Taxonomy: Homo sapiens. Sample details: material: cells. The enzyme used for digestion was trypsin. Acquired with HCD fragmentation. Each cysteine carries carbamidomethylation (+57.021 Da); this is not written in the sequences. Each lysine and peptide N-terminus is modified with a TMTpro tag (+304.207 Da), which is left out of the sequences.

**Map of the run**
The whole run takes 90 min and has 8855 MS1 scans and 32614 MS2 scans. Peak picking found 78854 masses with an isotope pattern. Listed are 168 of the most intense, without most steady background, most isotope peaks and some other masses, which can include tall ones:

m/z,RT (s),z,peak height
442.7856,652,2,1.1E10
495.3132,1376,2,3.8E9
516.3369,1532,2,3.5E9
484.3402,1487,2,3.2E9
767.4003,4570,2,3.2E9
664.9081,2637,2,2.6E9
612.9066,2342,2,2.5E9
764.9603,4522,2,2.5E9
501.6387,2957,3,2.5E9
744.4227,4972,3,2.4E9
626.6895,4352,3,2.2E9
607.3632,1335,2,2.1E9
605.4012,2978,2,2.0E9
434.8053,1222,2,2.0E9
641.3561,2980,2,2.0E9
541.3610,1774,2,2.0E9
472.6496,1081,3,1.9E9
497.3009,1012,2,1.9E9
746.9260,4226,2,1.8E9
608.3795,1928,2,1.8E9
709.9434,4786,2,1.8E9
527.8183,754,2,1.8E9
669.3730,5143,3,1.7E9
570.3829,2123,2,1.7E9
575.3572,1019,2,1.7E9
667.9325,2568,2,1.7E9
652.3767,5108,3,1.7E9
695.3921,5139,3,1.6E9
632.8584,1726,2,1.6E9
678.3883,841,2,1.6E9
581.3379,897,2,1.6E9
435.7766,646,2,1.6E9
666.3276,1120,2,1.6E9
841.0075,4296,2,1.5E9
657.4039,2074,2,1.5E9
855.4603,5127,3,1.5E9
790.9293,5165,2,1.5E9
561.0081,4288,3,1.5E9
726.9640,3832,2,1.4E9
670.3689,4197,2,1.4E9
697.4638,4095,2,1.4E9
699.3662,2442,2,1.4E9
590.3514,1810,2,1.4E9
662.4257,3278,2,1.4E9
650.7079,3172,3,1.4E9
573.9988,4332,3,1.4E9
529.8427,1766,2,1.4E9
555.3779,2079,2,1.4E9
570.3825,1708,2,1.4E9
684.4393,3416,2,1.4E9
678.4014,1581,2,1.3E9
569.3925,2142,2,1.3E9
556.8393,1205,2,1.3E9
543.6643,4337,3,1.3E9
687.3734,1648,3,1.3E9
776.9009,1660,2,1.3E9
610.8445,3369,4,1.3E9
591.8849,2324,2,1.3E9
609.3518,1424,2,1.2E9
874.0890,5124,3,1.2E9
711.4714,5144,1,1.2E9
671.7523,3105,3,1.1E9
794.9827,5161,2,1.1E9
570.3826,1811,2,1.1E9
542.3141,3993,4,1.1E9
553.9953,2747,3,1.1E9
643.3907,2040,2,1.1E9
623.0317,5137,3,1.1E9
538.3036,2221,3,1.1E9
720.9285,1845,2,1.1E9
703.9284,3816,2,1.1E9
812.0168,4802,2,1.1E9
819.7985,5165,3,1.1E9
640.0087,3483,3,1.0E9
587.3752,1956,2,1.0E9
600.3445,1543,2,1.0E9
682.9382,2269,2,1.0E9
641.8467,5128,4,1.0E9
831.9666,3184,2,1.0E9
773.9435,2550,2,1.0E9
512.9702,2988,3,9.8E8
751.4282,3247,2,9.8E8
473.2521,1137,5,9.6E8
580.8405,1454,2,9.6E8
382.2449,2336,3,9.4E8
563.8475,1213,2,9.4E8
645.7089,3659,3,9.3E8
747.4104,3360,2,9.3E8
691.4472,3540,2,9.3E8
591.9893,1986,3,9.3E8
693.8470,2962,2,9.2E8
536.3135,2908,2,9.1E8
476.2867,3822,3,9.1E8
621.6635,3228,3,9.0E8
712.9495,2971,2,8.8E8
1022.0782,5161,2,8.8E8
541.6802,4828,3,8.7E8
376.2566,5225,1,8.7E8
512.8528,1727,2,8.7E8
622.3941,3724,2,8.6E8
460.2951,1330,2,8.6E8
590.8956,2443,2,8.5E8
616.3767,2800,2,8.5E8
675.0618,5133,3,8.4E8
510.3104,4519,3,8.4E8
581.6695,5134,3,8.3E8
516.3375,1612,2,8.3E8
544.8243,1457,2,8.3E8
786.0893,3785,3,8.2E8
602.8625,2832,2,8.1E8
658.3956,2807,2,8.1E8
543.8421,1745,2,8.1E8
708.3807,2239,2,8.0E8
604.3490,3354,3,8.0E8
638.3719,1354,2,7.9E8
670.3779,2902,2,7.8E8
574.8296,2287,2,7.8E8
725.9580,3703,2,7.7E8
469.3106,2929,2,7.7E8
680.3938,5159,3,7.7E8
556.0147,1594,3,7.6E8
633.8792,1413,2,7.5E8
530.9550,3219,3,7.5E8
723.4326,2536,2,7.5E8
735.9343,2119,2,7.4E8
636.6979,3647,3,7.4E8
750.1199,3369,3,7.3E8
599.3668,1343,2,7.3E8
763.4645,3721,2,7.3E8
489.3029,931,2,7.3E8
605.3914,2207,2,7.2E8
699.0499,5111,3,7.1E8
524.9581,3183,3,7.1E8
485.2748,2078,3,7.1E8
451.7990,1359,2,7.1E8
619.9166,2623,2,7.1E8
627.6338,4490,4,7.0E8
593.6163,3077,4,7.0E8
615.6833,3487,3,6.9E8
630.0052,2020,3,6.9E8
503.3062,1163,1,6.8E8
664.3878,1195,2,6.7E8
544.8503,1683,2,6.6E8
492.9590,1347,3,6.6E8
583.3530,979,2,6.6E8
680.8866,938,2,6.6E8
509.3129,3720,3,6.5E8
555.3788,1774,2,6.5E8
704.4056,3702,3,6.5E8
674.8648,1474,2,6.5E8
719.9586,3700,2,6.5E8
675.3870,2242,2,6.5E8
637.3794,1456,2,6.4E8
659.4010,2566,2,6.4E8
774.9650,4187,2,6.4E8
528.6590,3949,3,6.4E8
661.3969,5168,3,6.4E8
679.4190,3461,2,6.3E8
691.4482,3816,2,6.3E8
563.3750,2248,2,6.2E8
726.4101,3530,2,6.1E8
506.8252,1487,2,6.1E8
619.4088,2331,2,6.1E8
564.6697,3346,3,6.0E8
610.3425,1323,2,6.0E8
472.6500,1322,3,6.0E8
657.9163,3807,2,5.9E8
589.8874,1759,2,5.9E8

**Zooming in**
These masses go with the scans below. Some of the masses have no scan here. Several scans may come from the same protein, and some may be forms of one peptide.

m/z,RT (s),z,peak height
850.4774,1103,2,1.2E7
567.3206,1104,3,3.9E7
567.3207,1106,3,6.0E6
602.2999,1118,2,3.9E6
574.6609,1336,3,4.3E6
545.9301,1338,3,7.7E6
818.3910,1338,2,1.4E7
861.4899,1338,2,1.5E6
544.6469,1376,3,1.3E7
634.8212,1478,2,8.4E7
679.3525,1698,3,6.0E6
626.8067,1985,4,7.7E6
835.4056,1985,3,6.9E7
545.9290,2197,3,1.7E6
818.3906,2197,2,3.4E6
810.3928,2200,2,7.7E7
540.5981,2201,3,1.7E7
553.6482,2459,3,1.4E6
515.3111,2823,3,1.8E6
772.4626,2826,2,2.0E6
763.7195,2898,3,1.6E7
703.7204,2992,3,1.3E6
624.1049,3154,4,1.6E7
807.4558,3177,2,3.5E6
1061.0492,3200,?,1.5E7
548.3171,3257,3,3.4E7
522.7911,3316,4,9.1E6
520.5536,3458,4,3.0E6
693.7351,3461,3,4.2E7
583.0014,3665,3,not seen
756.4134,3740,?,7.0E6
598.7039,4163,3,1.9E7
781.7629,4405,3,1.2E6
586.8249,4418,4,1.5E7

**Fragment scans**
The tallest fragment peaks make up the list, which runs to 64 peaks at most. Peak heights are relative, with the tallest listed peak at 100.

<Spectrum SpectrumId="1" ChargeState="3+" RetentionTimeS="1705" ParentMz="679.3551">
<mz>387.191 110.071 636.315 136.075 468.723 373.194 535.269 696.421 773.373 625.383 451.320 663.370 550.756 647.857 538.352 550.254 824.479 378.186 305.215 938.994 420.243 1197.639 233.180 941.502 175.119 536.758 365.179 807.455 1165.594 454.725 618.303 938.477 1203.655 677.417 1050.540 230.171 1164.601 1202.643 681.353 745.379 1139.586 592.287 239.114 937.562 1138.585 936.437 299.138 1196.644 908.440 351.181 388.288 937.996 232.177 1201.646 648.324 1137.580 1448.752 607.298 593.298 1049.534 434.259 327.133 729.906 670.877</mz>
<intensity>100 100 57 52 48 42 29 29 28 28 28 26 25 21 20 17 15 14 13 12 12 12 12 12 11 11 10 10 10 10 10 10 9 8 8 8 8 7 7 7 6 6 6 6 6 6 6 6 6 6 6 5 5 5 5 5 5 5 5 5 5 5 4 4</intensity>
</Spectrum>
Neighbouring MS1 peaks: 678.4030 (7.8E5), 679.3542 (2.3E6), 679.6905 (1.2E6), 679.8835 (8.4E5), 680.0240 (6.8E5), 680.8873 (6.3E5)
Peptide: DDTHYYIQASSK
Posterior probability: 99%
Ion assignments: 451.320: y1; 538.352: y2; 625.383: y3; 696.421: y4; 824.479: y5; 937.562: y6; 420.243: b1; 535.269: b2; 636.315: b3; 773.373: b4; 387.191: b4 2+; 936.437: b5; 468.723: b5 2+; 550.254: b6 2+; 807.455: y5-NH3; 618.303: b3-H2O; 378.186: b4-H2O 2+; 745.379: a4; 908.440: a5; 239.114: int(TH); 299.138: int(YY-CO); 327.133: int(YY); 110.071: immonium H; 136.075: immonium Y; 305.215: intact tag

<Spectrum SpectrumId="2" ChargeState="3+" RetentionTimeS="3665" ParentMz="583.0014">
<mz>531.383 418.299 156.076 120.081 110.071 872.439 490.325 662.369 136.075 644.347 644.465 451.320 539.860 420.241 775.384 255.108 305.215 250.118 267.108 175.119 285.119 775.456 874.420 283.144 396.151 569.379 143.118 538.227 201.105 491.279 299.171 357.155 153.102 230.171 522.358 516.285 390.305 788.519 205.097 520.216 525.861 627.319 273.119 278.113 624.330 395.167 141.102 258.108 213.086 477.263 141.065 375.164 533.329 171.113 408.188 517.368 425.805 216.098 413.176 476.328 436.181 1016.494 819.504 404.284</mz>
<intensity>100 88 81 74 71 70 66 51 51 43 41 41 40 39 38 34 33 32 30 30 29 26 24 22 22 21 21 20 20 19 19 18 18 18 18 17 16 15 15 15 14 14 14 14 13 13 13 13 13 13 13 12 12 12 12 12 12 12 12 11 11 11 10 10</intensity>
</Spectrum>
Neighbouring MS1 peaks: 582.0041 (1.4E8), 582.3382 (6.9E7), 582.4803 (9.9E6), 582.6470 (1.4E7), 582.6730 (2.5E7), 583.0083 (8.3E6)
Peptide: IILSGSPMQNNLR
Posterior probability: 99%
Ion assignments: 175.119: y1; 516.285: y4; 644.347: y5; 775.384: y6; 872.439: y7; 1016.494: y9; 418.299: b1; 531.383: b2; 644.465: b3; 788.519: b5; 627.319: y5-NH3; 390.305: a1; 305.215: intact tag

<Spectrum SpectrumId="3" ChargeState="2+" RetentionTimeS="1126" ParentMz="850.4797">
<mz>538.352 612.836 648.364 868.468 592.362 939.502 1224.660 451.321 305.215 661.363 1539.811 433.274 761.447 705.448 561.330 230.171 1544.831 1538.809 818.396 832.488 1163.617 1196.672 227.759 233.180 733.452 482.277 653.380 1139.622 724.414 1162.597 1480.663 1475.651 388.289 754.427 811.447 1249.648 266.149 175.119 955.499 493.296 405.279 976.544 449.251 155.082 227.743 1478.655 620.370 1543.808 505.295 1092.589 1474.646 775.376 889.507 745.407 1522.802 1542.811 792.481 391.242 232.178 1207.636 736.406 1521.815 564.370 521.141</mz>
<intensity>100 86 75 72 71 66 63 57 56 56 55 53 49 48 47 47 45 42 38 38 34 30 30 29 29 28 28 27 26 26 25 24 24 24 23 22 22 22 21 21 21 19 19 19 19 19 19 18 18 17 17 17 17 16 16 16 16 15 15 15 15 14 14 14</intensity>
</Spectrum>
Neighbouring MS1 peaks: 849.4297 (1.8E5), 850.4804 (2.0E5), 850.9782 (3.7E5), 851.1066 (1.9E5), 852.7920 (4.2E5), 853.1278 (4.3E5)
Peptide: QQSIAGSADSK
Posterior probability: 99%
Ion assignments: 451.321: y1; 538.352: y2; 653.380: y3; 724.414: y4; 811.447: y5; 868.468: y6; 939.502: y7; 1139.622: y9; 433.274: b1; 561.330: b2; 648.364: b3; 761.447: b4; 832.488: b5; 889.507: b6; 976.544: b7; 1162.597: b9; 1249.648: b10; 405.279: a1; 620.370: a3; 733.452: a4; 305.215: intact tag

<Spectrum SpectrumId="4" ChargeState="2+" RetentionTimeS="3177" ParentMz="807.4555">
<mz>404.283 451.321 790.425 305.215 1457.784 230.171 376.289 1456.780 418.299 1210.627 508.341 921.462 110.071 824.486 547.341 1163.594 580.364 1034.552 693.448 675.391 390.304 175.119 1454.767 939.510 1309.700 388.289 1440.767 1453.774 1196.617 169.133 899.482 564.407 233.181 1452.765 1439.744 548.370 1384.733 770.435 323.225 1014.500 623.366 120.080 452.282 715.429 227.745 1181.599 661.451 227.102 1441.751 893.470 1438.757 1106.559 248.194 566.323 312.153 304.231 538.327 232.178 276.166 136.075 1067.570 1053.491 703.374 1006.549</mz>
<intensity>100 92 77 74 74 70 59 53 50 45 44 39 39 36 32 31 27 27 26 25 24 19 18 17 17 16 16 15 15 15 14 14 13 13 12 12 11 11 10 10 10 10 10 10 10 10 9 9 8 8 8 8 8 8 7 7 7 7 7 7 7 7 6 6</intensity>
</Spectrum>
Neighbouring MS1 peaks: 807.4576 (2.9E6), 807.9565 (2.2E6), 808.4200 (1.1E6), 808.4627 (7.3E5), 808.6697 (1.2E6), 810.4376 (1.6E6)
Peptide: IEQDMLEK
Posterior probability: 99%
Ion assignments: 451.321: y1; 580.364: y2; 693.448: y3; 824.486: y4; 939.510: y5; 1067.570: y6; 1196.617: y7; 418.299: b1; 547.341: b2; 675.391: b3; 790.425: b4; 921.462: b5; 1034.552: b6; 1163.594: b7; 390.304: a1; 893.470: a5; 305.215: intact tag

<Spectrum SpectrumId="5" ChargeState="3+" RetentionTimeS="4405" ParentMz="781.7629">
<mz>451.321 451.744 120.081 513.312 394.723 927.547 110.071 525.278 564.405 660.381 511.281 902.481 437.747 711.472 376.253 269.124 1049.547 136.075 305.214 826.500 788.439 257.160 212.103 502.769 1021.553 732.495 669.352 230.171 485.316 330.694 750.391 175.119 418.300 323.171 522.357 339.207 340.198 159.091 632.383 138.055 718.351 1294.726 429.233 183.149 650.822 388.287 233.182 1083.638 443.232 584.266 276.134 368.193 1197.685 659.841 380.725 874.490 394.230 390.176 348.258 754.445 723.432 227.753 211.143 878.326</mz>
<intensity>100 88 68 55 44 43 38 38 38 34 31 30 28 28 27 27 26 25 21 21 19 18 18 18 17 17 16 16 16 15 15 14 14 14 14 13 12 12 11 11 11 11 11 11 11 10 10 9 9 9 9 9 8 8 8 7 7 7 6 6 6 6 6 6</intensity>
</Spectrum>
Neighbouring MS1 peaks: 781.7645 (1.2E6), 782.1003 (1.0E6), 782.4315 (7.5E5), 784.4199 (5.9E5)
Peptide: AHFQNFPNGVTDFIK
Posterior probability: 99%
Ion assignments: 451.321: y1; 564.405: y2; 711.472: y3; 826.500: y4; 927.547: y5; 1083.638: y7; 1197.685: y8; 1294.726: y9; 376.253: b1; 513.312: b2; 257.160: b2 2+; 660.381: b3; 330.694: b3 2+; 788.439: b4; 394.723: b4 2+; 902.481: b5; 451.744: b5 2+; 1049.547: b6; 525.278: b6 2+; 443.232: b5-NH3 2+; 650.822: b9-NH3 2+; 750.391: b11-H2O 2+; 348.258: a1; 485.316: a2; 632.383: a3; 874.490: a5; 1021.553: a6; 212.103: int(PN); 269.124: int(PNG); 276.134: int(FQ); 368.193: int(PNGV); 390.176: int(FQN); 584.266: int(PNGVTD); 110.071: immonium H; 120.081: immonium F; 305.214: intact tag

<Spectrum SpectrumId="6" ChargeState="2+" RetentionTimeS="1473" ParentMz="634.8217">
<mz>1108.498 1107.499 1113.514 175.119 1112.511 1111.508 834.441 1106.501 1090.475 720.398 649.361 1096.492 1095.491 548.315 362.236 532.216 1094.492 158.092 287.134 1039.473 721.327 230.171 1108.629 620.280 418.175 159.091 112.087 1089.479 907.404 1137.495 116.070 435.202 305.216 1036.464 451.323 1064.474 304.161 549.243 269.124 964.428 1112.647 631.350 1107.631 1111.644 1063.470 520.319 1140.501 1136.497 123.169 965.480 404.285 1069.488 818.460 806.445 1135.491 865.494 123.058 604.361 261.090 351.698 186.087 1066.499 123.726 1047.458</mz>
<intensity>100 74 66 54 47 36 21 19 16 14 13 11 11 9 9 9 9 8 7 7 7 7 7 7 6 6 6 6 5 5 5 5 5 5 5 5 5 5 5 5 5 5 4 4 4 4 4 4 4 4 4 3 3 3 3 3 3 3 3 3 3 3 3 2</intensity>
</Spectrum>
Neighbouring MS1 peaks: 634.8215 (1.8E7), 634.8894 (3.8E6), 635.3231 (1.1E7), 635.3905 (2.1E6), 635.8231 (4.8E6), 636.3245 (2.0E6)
Peptide: GWTANMER
Posterior probability: 99%
Ion assignments: 175.119: y1; 304.161: y2; 435.202: y3; 549.243: y4; 620.280: y5; 721.327: y6; 907.404: y7; 362.236: b1; 548.315: b2; 649.361: b3; 720.398: b4; 834.441: b5; 965.480: b6; 158.092: y1-NH3; 287.134: y2-NH3; 418.175: y3-NH3; 532.216: y4-NH3; 631.350: b3-H2O; 520.319: a2; 806.445: a5; 112.087: immonium R-NH3; 159.091: immonium W; 305.216: intact tag

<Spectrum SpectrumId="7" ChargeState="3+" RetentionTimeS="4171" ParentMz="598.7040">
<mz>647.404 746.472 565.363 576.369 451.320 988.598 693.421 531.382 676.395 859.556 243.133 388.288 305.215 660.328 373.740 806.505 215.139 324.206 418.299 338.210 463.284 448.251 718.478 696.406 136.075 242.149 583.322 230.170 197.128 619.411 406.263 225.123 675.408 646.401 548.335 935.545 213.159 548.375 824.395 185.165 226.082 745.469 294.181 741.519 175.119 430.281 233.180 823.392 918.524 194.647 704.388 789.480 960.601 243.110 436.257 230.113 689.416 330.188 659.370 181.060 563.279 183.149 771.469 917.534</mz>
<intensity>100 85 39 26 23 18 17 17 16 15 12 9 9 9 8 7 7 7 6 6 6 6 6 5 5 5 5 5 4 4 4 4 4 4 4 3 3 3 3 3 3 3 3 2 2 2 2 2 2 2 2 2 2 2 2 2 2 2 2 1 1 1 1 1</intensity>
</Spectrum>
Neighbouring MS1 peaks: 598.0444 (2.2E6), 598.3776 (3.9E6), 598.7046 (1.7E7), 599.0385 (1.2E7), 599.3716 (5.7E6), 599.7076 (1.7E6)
Peptide: TGLAVLELQNK
Posterior probability: 99%
Ion assignments: 451.320: y1; 565.363: y2; 693.421: y3; 806.505: y4; 935.545: y5; 406.263: b1; 463.284: b2; 576.369: b3; 647.404: b4; 746.472: b5; 859.556: b6; 988.598: b7; 548.335: y2-NH3; 675.408: y3-H2O; 676.395: y3-NH3; 789.480: y4-NH3; 917.534: y5-H2O; 918.524: y5-NH3; 548.375: a3; 619.411: a4; 718.478: a5; 960.601: a7; 185.165: int(VL-CO); 213.159: int(VL); 215.139: int(LE-CO); 225.123: int(LE-H2O); 242.149: int(LQ); 243.110: int(QN); 243.133: int(LE); 305.215: intact tag

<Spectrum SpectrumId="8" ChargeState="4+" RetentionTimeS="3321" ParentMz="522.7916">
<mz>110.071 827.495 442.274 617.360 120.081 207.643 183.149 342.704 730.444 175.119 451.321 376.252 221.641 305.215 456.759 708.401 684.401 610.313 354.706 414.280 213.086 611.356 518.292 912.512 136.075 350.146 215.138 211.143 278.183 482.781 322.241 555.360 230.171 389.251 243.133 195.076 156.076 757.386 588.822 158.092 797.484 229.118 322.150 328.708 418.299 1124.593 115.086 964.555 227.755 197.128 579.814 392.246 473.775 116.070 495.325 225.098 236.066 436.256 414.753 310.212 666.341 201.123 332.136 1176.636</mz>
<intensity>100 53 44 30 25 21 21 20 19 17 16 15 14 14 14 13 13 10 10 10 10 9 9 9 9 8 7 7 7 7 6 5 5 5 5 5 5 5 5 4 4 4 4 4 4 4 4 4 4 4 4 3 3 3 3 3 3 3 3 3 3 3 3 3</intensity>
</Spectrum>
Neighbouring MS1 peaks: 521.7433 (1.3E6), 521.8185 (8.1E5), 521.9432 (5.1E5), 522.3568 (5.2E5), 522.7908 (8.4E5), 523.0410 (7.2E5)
Peptide: HLEIN(deam)PDHPIVETLR
Posterior probability: 99%
Ion assignments: 175.119: y1; 389.251: y3; 518.292: y4; 617.360: y5; 730.444: y6; 827.495: y7; 964.555: y8; 482.781: y8 2+; 1176.636: y10; 588.822: y10 2+; 442.274: b1; 221.641: b1 2+; 555.360: b2; 278.183: b2 2+; 684.401: b3; 342.704: b3 2+; 797.484: b4; 912.512: b5; 456.759: b5 2+; 1124.593: b7; 158.092: y1-NH3; 473.775: y8-H2O 2+; 579.814: y10-H2O 2+; 414.280: a1; 183.149: int(PI-CO); 197.128: int(TL-H2O); 201.123: int(IN(deam)-CO); 211.143: int(PI); 213.086: int(N(deam)P); 215.138: int(TL); 229.118: int(IN(deam)); 243.133: int(LE); 310.212: int(PIV); 350.146: int(PDH); 110.071: immonium H; 305.215: intact tag

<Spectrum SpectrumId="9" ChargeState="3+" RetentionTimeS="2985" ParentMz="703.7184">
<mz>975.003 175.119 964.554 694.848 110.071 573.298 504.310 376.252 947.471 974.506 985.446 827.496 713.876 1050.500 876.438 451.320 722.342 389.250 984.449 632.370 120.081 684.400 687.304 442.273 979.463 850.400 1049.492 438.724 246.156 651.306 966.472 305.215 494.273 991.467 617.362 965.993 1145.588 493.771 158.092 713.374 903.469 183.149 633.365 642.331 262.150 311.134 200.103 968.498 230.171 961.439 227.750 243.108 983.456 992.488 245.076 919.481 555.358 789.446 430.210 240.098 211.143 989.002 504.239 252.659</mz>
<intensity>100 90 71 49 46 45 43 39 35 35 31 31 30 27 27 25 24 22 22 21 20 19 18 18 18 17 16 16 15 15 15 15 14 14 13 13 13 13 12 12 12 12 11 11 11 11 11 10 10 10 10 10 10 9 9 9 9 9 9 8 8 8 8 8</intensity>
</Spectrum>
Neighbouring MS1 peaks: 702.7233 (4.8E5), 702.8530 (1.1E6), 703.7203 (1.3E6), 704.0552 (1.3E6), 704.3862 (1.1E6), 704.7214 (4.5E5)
Relative to scan 8, the neutral mass is about 21.00 Da heavier. Shared peaks include that scan's b1, b2, b3, y1, y3, y5, y7 and y8. Moved by the same mass: that scan's b7 to 1145.588.
Peptide: HLEINPDHPIVETLR with a sodium ion in place of a proton (+21.982 Da); the site is not settled
Posterior probability: 90%
Ion assignments: 175.119: y1; 389.250: y3; 617.362: y5; 827.496: y7; 964.554: y8; 713.374: y12 2+; 442.273: b1; 555.358: b2; 684.400: b3; 1145.588: b7; 573.298: b7 2+; 158.092: y1-NH3; 110.071: immonium H; 305.215: intact tag

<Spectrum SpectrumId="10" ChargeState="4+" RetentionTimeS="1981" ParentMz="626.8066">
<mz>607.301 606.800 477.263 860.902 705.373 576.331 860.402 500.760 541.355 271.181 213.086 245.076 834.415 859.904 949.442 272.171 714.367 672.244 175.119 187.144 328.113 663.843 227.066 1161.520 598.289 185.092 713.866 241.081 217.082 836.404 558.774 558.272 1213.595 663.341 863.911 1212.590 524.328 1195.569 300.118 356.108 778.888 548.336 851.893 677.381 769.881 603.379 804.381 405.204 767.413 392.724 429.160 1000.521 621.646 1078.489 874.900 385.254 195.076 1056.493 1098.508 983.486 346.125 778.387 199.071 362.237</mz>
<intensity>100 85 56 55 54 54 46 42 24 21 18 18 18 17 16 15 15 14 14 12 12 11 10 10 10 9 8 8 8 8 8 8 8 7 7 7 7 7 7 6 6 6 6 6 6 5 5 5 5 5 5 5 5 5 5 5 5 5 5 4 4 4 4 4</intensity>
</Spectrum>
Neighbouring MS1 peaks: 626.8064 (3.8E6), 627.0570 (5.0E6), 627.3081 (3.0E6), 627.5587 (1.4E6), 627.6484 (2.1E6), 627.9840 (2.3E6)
Peptide: GDVEEDETIPDSEQDIRPR
Posterior probability: 99%
Ion assignments: 175.119: y1; 272.171: y2; 541.355: y4; 271.181: y4 2+; 392.724: y6 2+; 1000.521: y8; 500.760: y8 2+; 558.272: y9 2+; 1212.590: y10; 606.800: y10 2+; 663.341: y11 2+; 713.866: y12 2+; 778.387: y13 2+; 362.237: b1; 477.263: b2; 576.331: b3; 705.373: b4; 834.415: b5; 949.442: b6; 1078.489: b7; 524.328: y4-NH3; 767.413: y6-NH3; 983.486: y8-NH3; 1098.508: y9-NH3; 1195.569: y10-NH3; 598.289: y10-NH3 2+; 769.881: y13-NH3 2+; 1161.520: b8-H2O; 548.336: a3; 677.381: a4; 185.092: int(PD-CO); 199.071: int(SE-H2O); 213.086: int(PD); 217.082: int(SE); 227.066: int(ED-H2O); 245.076: int(ED); 300.118: int(PDS); 328.113: int(DET-H2O); 346.125: int(DET); 429.160: int(PDSE); 672.244: int(PDSEQD); 558.774: y9 2+ isotope; 607.301: y10 2+ isotope; 663.843: y11 2+ isotope; 778.888: y13 2+ isotope; 1213.595: y10 isotope

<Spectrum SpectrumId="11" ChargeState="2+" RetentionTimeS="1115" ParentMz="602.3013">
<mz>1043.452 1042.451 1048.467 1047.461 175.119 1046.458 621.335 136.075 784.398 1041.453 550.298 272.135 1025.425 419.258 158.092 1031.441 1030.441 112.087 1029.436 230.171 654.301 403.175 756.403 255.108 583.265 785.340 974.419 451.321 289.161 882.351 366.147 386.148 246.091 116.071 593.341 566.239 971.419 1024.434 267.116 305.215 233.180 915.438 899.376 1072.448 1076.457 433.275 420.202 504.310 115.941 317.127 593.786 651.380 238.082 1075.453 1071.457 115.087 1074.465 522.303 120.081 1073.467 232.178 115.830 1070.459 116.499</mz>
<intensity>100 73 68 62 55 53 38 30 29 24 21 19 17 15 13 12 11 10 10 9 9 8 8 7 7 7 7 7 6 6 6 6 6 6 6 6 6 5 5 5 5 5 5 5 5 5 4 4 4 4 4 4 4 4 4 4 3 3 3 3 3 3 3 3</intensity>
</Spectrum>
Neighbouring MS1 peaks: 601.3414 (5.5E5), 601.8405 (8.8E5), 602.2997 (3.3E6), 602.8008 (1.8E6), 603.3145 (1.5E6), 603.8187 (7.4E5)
Peptide: NMAYMNR
Posterior probability: 99%
Ion assignments: 175.119: y1; 289.161: y2; 420.202: y3; 583.265: y4; 654.301: y5; 785.340: y6; 419.258: b1; 550.298: b2; 621.335: b3; 784.398: b4; 915.438: b5; 158.092: y1-NH3; 272.135: y2-NH3; 403.175: y3-NH3; 566.239: y4-NH3; 522.303: a2; 593.341: a3; 756.403: a4; 593.786: parent-NH3 2+; 366.147: int(MAY); 112.087: immonium R-NH3; 136.075: immonium Y; 305.215: intact tag

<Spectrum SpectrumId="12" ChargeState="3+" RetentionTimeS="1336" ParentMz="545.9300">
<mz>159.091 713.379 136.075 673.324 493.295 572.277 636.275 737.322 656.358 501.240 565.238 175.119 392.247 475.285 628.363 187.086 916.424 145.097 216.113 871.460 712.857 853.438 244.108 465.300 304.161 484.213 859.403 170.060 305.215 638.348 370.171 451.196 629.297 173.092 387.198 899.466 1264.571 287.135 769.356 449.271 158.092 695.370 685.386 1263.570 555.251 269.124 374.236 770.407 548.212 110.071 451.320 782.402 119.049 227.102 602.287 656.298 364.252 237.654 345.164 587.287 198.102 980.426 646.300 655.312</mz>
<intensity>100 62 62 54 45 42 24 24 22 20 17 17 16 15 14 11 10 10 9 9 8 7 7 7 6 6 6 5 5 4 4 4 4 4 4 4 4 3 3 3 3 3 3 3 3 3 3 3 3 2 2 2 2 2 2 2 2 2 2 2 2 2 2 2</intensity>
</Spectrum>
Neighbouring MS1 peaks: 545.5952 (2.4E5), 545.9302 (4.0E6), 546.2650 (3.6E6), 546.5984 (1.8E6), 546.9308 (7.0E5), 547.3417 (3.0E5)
Peptide: STYGWTANM(ox)ER
Posterior probability: 99%
Ion assignments: 175.119: y1; 304.161: y2; 451.196: y3; 565.238: y4; 636.275: y5; 737.322: y6; 980.426: y8; 392.247: b1; 493.295: b2; 656.358: b3; 713.379: b4; 899.466: b5; 158.092: y1-NH3; 287.135: y2-NH3; 387.198: y3-CH4SO; 501.240: y4-CH4SO; 548.212: y4-NH3; 572.277: y5-CH4SO; 673.324: y6-CH4SO; 859.403: y7-CH4SO; 916.424: y8-CH4SO; 475.285: b2-H2O; 638.348: b3-H2O; 695.370: b4-H2O; 364.252: a1; 465.300: a2; 628.363: a3; 685.386: a4; 871.460: a5; 145.097: int(TA-CO); 173.092: int(TA); 216.113: int(GW-CO); 244.108: int(GW); 136.075: immonium Y; 159.091: immonium W; 305.215: intact tag

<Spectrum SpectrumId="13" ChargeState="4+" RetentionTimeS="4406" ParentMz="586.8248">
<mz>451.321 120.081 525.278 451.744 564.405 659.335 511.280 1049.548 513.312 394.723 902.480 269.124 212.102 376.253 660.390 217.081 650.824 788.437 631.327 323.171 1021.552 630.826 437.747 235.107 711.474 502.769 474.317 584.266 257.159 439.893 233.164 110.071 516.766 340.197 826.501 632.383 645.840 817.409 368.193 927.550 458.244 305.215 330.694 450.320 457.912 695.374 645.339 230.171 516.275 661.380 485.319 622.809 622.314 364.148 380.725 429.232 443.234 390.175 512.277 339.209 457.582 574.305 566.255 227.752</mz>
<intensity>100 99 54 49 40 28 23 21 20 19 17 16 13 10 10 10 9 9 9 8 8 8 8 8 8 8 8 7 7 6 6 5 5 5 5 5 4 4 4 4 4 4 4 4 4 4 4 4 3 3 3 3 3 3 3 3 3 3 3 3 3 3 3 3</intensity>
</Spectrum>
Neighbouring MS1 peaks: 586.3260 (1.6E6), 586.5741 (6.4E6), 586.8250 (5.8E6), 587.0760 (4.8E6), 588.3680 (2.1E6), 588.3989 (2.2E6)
Peptide: AHFQNFPNGVTDFIK via the M+1 peak
Posterior probability: 99%
Ion assignments: 451.321: y1; 564.405: y2; 711.474: y3; 826.501: y4; 927.550: y5; 376.253: b1; 513.312: b2; 257.159: b2 2+; 330.694: b3 2+; 788.437: b4; 394.723: b4 2+; 902.480: b5; 451.744: b5 2+; 1049.548: b6; 525.278: b6 2+; 630.826: b8 2+; 659.335: b9 2+; 443.234: b5-NH3 2+; 516.275: b6-H2O 2+; 516.766: b6-NH3 2+; 622.314: b8-NH3 2+; 650.824: b9-NH3 2+; 485.319: a2; 632.383: a3; 1021.552: a6; 212.102: int(PN); 217.081: int(TD); 269.124: int(PNG); 364.148: int(TDF); 368.193: int(PNGV); 390.175: int(FQN); 584.266: int(PNGVTD); 110.071: immonium H; 120.081: immonium F; 305.215: intact tag; 631.327: b8 2+ isotope

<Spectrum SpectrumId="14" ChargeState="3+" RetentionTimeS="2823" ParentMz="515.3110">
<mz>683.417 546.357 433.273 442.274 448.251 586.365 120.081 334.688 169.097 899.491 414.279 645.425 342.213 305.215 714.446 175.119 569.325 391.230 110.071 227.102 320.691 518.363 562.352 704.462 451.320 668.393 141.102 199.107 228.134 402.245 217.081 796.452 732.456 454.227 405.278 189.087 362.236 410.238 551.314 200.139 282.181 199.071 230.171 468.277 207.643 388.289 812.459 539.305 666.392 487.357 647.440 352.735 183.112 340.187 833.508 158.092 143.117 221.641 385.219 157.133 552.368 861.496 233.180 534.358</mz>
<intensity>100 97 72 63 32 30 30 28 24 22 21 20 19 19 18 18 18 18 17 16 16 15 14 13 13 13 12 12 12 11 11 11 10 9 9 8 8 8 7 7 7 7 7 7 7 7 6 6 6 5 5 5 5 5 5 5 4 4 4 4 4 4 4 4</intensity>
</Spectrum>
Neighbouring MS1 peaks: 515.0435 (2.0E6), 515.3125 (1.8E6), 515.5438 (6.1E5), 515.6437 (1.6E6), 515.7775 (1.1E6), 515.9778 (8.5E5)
Peptide: GAIVSEPAIQVR
Posterior probability: 99%
Ion assignments: 175.119: y1; 402.245: y3; 586.365: y5; 683.417: y6; 342.213: y6 2+; 812.459: y7; 899.491: y8; 362.236: b1; 433.273: b2; 546.357: b3; 645.425: b4; 732.456: b5; 861.496: b6; 158.092: y1-NH3; 385.219: y3-NH3; 666.392: y6-NH3; 714.446: b5-H2O; 405.278: a2; 518.363: a3; 704.462: a5; 833.508: a6; 141.102: int(PA-CO); 169.097: int(PA); 189.087: int(SE-CO); 199.071: int(SE-H2O); 199.107: int(EP-CO); 200.139: int(QV-CO); 217.081: int(SE); 227.102: int(EP); 228.134: int(QV); 282.181: int(PAI); 410.238: int(PAIQ); 305.215: intact tag

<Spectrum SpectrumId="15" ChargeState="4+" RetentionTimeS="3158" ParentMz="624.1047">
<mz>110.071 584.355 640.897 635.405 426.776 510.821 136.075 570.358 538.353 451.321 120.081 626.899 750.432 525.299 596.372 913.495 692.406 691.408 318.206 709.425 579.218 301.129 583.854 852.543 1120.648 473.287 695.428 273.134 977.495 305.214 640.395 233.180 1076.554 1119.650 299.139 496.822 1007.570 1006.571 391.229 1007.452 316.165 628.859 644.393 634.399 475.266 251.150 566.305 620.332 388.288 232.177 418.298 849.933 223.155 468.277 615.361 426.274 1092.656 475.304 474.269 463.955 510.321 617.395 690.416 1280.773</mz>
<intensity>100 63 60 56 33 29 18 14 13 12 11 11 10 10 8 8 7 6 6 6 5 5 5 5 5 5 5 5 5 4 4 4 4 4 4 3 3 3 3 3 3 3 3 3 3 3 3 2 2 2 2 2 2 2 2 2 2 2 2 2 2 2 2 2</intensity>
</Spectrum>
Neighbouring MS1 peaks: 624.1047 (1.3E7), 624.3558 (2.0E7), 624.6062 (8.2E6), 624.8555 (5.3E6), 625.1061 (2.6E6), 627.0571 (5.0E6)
Peptide: KDPAFLHYYDPSK
Posterior probability: 99%
Ion assignments: 451.321: y1; 538.353: y2; 635.405: y3; 318.206: y3 2+; 750.432: y4; 913.495: y5; 1076.554: y6; 852.543: b2; 426.776: b2 2+; 475.304: b3 2+; 510.821: b4 2+; 584.355: b5 2+; 640.897: b6 2+; 709.425: b7 2+; 473.287: b7 3+; 620.332: b10 3+; 617.395: y3-H2O; 223.155: int(LH-CO); 251.150: int(LH); 273.134: int(HY-CO); 301.129: int(HY); 316.165: int(PAF); 566.305: int(PAFLH); 579.218: int(HYYD); 110.071: immonium H; 120.081: immonium F; 136.075: immonium Y; 305.214: intact tag

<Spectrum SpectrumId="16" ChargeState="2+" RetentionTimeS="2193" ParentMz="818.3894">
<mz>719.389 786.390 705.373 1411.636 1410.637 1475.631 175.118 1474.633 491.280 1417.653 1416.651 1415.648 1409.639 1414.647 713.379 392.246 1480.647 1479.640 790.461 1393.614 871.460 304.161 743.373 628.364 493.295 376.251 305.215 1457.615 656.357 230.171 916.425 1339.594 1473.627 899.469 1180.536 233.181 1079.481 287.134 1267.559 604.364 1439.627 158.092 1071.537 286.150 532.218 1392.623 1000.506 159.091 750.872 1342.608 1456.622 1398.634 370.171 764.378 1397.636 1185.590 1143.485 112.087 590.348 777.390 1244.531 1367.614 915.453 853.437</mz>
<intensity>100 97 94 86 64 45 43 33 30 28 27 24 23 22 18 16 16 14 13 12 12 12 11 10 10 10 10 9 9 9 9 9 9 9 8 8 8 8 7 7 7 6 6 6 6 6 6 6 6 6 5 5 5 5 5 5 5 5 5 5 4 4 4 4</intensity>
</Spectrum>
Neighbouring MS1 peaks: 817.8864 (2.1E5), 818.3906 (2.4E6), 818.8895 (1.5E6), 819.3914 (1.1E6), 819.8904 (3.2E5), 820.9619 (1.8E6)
Same neutral mass as scan 12, in a different charge state, but 14 min later. The peaks in common include scan 12's b1, b2, b3, b4, b5, y1 and y2.
Peptide: STYGWTANM(ox)ER
Posterior probability: 99%
Ion assignments: 175.118: y1; 304.161: y2; 1143.485: y9; 1244.531: y10; 392.246: b1; 493.295: b2; 656.357: b3; 713.379: b4; 899.469: b5; 1000.506: b6; 1071.537: b7; 1185.590: b8; 158.092: y1-NH3; 286.150: y2-H2O; 287.134: y2-NH3; 916.425: y8-CH4SO; 1180.536: y10-CH4SO; 628.364: a3; 871.460: a5; 786.390: parent-CH4SO 2+; 112.087: immonium R-NH3; 159.091: immonium W; 305.215: intact tag

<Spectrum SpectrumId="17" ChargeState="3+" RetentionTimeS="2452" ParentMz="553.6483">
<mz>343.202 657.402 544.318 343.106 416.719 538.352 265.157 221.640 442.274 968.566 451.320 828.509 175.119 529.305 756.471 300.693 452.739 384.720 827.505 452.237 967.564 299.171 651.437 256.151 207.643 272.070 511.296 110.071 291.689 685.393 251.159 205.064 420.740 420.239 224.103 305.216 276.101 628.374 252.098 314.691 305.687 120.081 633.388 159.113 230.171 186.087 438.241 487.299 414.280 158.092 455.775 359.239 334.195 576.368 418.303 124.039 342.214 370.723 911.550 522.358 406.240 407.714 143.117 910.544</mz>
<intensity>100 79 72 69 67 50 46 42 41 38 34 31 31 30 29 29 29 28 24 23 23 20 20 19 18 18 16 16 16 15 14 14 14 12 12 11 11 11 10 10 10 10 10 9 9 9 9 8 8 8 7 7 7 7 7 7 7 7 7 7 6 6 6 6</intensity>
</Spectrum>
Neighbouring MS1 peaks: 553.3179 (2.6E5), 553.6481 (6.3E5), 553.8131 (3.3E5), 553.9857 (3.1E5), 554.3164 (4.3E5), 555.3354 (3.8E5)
Peptide: HSVGM(ox)AVLGQLAR
Posterior probability: 99%
Ion assignments: 175.119: y1; 359.239: y3; 487.299: y4; 544.318: y5; 657.402: y6; 756.471: y7; 827.505: y8; 442.274: b1; 221.640: b1 2+; 529.305: b2; 265.157: b2 2+; 628.374: b3; 314.691: b3 2+; 685.393: b4; 343.202: b4 2+; 416.719: b5 2+; 452.237: b6 2+; 158.092: y1-NH3; 342.214: y3-NH3; 910.544: y9-CH4SO; 967.564: y10-CH4SO; 511.296: b2-H2O; 256.151: b2-H2O 2+; 305.687: b3-H2O 2+; 334.195: b4-H2O 2+; 407.714: b5-H2O 2+; 414.280: a1; 186.087: int(GQ); 205.064: int(GM(ox)); 276.101: int(GM(ox)A); 299.171: int(LGQ); 110.071: immonium H; 305.216: intact tag; 911.550: y9-CH4SO isotope

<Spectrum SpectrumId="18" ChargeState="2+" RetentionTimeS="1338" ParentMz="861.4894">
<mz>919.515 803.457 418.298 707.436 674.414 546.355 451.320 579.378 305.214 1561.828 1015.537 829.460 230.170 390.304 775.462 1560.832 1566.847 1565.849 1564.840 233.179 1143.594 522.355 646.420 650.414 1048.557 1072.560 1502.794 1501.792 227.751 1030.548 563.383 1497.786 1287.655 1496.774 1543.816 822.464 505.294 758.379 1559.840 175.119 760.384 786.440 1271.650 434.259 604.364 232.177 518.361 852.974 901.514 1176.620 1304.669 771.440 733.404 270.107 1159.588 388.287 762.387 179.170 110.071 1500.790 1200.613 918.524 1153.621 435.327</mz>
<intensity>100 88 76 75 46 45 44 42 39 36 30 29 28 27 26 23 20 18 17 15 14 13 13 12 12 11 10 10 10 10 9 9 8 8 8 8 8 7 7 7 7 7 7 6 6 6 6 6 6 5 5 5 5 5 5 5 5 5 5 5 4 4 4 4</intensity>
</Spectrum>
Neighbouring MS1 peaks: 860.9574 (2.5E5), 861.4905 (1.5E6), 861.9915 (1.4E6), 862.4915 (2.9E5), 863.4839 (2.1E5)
Peptide: LQQEPDGAGAK
Posterior probability: 99%
Ion assignments: 451.320: y1; 522.355: y2; 579.378: y3; 650.414: y4; 707.436: y5; 822.464: y6; 919.515: y7; 1048.557: y8; 1176.620: y9; 1304.669: y10; 418.298: b1; 546.355: b2; 674.414: b3; 803.457: b4; 1015.537: b6; 1072.560: b7; 1143.594: b8; 1200.613: b9; 1271.650: b10; 1030.548: y8-H2O; 1159.588: y9-NH3; 1287.655: y10-NH3; 390.304: a1; 518.361: a2; 646.420: a3; 775.462: a4; 852.974: parent-NH3 2+; 270.107: int(PDG); 305.214: intact tag

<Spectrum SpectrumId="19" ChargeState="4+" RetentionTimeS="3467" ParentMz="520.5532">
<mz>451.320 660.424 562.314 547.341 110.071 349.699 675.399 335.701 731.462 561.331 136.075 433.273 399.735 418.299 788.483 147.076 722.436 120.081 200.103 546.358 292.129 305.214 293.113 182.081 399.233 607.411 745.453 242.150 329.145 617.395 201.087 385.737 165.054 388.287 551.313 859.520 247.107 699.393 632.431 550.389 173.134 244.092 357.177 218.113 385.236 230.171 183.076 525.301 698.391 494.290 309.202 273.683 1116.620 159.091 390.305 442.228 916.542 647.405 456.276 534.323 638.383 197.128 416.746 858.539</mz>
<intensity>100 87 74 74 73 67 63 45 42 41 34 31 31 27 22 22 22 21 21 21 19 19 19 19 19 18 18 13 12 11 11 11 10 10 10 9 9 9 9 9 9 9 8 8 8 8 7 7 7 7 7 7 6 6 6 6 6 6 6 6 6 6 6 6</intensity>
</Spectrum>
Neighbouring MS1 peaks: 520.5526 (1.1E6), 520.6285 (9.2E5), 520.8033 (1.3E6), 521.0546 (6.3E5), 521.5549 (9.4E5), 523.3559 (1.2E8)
Peptide: QELIQAEIQN(deam)GVK
Posterior probability: 90%
Ion assignments: 451.320: y1; 550.389: y2; 607.411: y3; 722.436: y4; 433.273: b1; 562.314: b2; 675.399: b3; 788.483: b4; 916.542: b5; 1116.620: b7; 534.323: a2; 647.405: a3; 329.145: int(QAE); 357.177: int(IQN(deam)); 442.228: int(IQAE); 305.214: intact tag

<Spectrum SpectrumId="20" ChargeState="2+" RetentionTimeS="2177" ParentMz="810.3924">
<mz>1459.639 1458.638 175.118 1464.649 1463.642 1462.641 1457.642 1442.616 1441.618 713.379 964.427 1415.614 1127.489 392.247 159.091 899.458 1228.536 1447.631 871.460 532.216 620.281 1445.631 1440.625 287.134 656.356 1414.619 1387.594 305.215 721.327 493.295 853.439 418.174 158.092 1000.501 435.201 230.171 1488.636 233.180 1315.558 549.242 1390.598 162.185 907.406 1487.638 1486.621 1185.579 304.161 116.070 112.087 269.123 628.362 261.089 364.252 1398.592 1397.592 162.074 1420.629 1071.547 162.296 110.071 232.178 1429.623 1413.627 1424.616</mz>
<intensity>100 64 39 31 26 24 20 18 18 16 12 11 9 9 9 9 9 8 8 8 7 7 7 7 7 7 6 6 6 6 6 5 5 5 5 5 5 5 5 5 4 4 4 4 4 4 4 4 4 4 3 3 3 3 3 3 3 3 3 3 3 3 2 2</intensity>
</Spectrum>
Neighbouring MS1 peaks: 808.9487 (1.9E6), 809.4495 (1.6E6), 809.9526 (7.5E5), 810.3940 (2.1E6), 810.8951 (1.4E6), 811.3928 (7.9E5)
Relative to scan 16, the neutral mass is about 15.99 Da lighter. The peaks in common include that scan's b3, b4, b5, b6, b7, b8, y1 and y2. Shifted by that mass: that scan's y9 to 1127.489, y10 to 1228.536.
Peptide: STYGWTANMER
Posterior probability: 99%
Ion assignments: 175.118: y1; 304.161: y2; 435.201: y3; 549.242: y4; 620.281: y5; 721.327: y6; 907.406: y7; 964.427: y8; 1127.489: y9; 1228.536: y10; 392.247: b1; 493.295: b2; 656.356: b3; 713.379: b4; 899.458: b5; 1000.501: b6; 1071.547: b7; 1185.579: b8; 158.092: y1-NH3; 287.134: y2-NH3; 418.174: y3-NH3; 532.216: y4-NH3; 364.252: a1; 628.362: a3; 871.460: a5; 112.087: immonium R-NH3; 159.091: immonium W; 305.215: intact tag

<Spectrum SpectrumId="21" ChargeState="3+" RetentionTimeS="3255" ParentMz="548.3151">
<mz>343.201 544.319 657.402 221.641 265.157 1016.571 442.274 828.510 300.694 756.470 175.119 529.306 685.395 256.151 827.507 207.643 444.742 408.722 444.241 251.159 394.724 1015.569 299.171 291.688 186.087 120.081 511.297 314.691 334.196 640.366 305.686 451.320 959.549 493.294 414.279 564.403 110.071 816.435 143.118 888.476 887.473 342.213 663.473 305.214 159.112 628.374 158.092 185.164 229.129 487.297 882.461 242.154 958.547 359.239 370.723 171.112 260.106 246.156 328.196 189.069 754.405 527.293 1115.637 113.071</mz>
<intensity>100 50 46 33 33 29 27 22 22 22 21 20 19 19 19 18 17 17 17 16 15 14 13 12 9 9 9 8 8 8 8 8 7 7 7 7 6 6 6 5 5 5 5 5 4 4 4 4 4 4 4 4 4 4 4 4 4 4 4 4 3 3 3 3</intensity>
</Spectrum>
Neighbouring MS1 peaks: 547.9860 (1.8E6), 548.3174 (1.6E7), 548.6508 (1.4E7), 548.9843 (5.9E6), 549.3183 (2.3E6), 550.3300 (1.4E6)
Compared with scan 17, this peptide measures about 16.00 Da lighter. The peaks in common include scan 17's b4 2+, y1, y3, y4, y5, y6, y7 and y8. Moved by the same mass, divided by the ion's charge: scan 17's b5 2+ to 408.722, b6 2+ to 444.241.
Peptide: HSVGMAVLGQLAR
Posterior probability: 99%
Ion assignments: 175.119: y1; 246.156: y2; 359.239: y3; 487.297: y4; 544.319: y5; 657.402: y6; 756.470: y7; 827.507: y8; 958.547: y9; 1015.569: y10; 442.274: b1; 221.641: b1 2+; 529.306: b2; 265.157: b2 2+; 628.374: b3; 314.691: b3 2+; 685.395: b4; 343.201: b4 2+; 816.435: b5; 408.722: b5 2+; 887.473: b6; 444.241: b6 2+; 158.092: y1-NH3; 229.129: y2-NH3; 342.213: y3-NH3; 527.293: y5-NH3; 511.297: b2-H2O; 256.151: b2-H2O 2+; 305.686: b3-H2O 2+; 334.196: b4-H2O 2+; 414.279: a1; 143.118: int(AV-CO); 171.112: int(AV); 186.087: int(GQ); 189.069: int(GM); 260.106: int(GMA); 299.171: int(LGQ); 110.071: immonium H; 305.214: intact tag; 444.742: b6 2+ isotope; 888.476: b6 isotope

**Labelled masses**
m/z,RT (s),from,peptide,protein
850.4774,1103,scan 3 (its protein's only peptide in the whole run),QQSIAGSADSK,AIMP1 (rests on one peptide)
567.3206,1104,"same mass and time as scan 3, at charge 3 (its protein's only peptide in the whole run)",QQSIAGSADSK,AIMP1 (rests on one peptide)
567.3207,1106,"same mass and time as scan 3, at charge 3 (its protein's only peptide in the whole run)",QQSIAGSADSK,AIMP1 (rests on one peptide)
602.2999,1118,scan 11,NMAYMNR,SBNO1
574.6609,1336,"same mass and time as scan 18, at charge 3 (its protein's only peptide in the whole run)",LQQEPDGAGAK,DGKZ (rests on one peptide)
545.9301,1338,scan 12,STYGWTANM(ox)ER,HSP90AB1 (or a close relative)
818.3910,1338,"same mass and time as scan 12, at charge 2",STYGWTANM(ox)ER,HSP90AB1 (or a close relative)
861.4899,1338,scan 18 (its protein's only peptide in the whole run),LQQEPDGAGAK,DGKZ (rests on one peptide)
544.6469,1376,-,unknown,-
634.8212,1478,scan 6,GWTANMER,HSP90AB1 (or a close relative)
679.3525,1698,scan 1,DDTHYYIQASSK,PLEK2
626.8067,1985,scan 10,GDVEEDETIPDSEQDIRPR,TNPO1
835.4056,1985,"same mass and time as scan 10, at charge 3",GDVEEDETIPDSEQDIRPR,TNPO1
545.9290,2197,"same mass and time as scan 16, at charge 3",STYGWTANM(ox)ER,HSP90AB1 (or a close relative)
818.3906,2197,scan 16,STYGWTANM(ox)ER,HSP90AB1 (or a close relative)
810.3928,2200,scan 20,STYGWTANMER,HSP90AB1 (or a close relative)
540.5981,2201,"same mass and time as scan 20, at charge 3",STYGWTANMER,HSP90AB1 (or a close relative)
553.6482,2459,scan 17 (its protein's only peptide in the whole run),HSVGM(ox)AVLGQLAR,PTRH1 (rests on one peptide)
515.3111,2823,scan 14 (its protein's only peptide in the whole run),GAIVSEPAIQVR,KIF13A (rests on one peptide)
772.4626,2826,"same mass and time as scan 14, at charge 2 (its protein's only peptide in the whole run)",GAIVSEPAIQVR,KIF13A (rests on one peptide)
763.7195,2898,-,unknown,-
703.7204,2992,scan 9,"HLEINPDHPIVETLR plus a sodium ion in place of a proton (+21.982 Da), site not determined",HSP90AB1
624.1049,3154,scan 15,KDPAFLHYYDPSK,PLEK2
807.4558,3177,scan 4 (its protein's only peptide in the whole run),IEQDMLEK,NEXN (rests on one peptide)
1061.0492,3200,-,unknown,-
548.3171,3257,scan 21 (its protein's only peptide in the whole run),HSVGMAVLGQLAR,PTRH1 (rests on one peptide)
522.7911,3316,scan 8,HLEIN(deam)PDHPIVETLR,HSP90AB1
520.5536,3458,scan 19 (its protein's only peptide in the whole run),QELIQAEIQN(deam)GVK,AIMP1 (rests on one peptide)
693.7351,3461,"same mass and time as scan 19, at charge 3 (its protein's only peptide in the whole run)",QELIQAEIQN(deam)GVK,AIMP1 (rests on one peptide)
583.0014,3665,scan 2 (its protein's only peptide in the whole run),IILSGSPMQNNLR,ERCC6 (rests on one peptide)
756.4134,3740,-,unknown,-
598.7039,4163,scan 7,TGLAVLELQNK,SBNO1
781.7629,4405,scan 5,AHFQNFPNGVTDFIK,TNPO1
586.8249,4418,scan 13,AHFQNFPNGVTDFIK via the M+1 peak,TNPO1

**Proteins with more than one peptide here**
- Scans 1 and 15: 2 peptides of Pleckstrin-2 (PLEK2, Q9NYT0). These scans cover residues 273-285 and 328-339 of its 353 residues.
- Scans 3 and 19: 2 peptides of Aminoacyl tRNA synthase complex-interacting multifunctional protein 1 (AIMP1, Q12904). These scans cover residues 64-76 and 138-148 of its 312 residues.
- Scans 5, 10 and 13: 2 peptides of Transportin-1 (TNPO1, Q92973). These scans cover residues 86-100 and 328-346 of its 898 residues.
- Scans 6, 8, 9, 12, 16 and 20: 3 peptides of Heat shock protein HSP 90-beta (HSP90AB1, P08238). These scans cover residues 594-604 and 625-639 of its 724 residues. 2 of the peptides could also come from a close relative.
- Scans 7 and 11: 2 peptides of Protein strawberry notch homolog 1 (SBNO1, A3KN83). These scans cover residues 455-465 and 484-490 of its 1393 residues.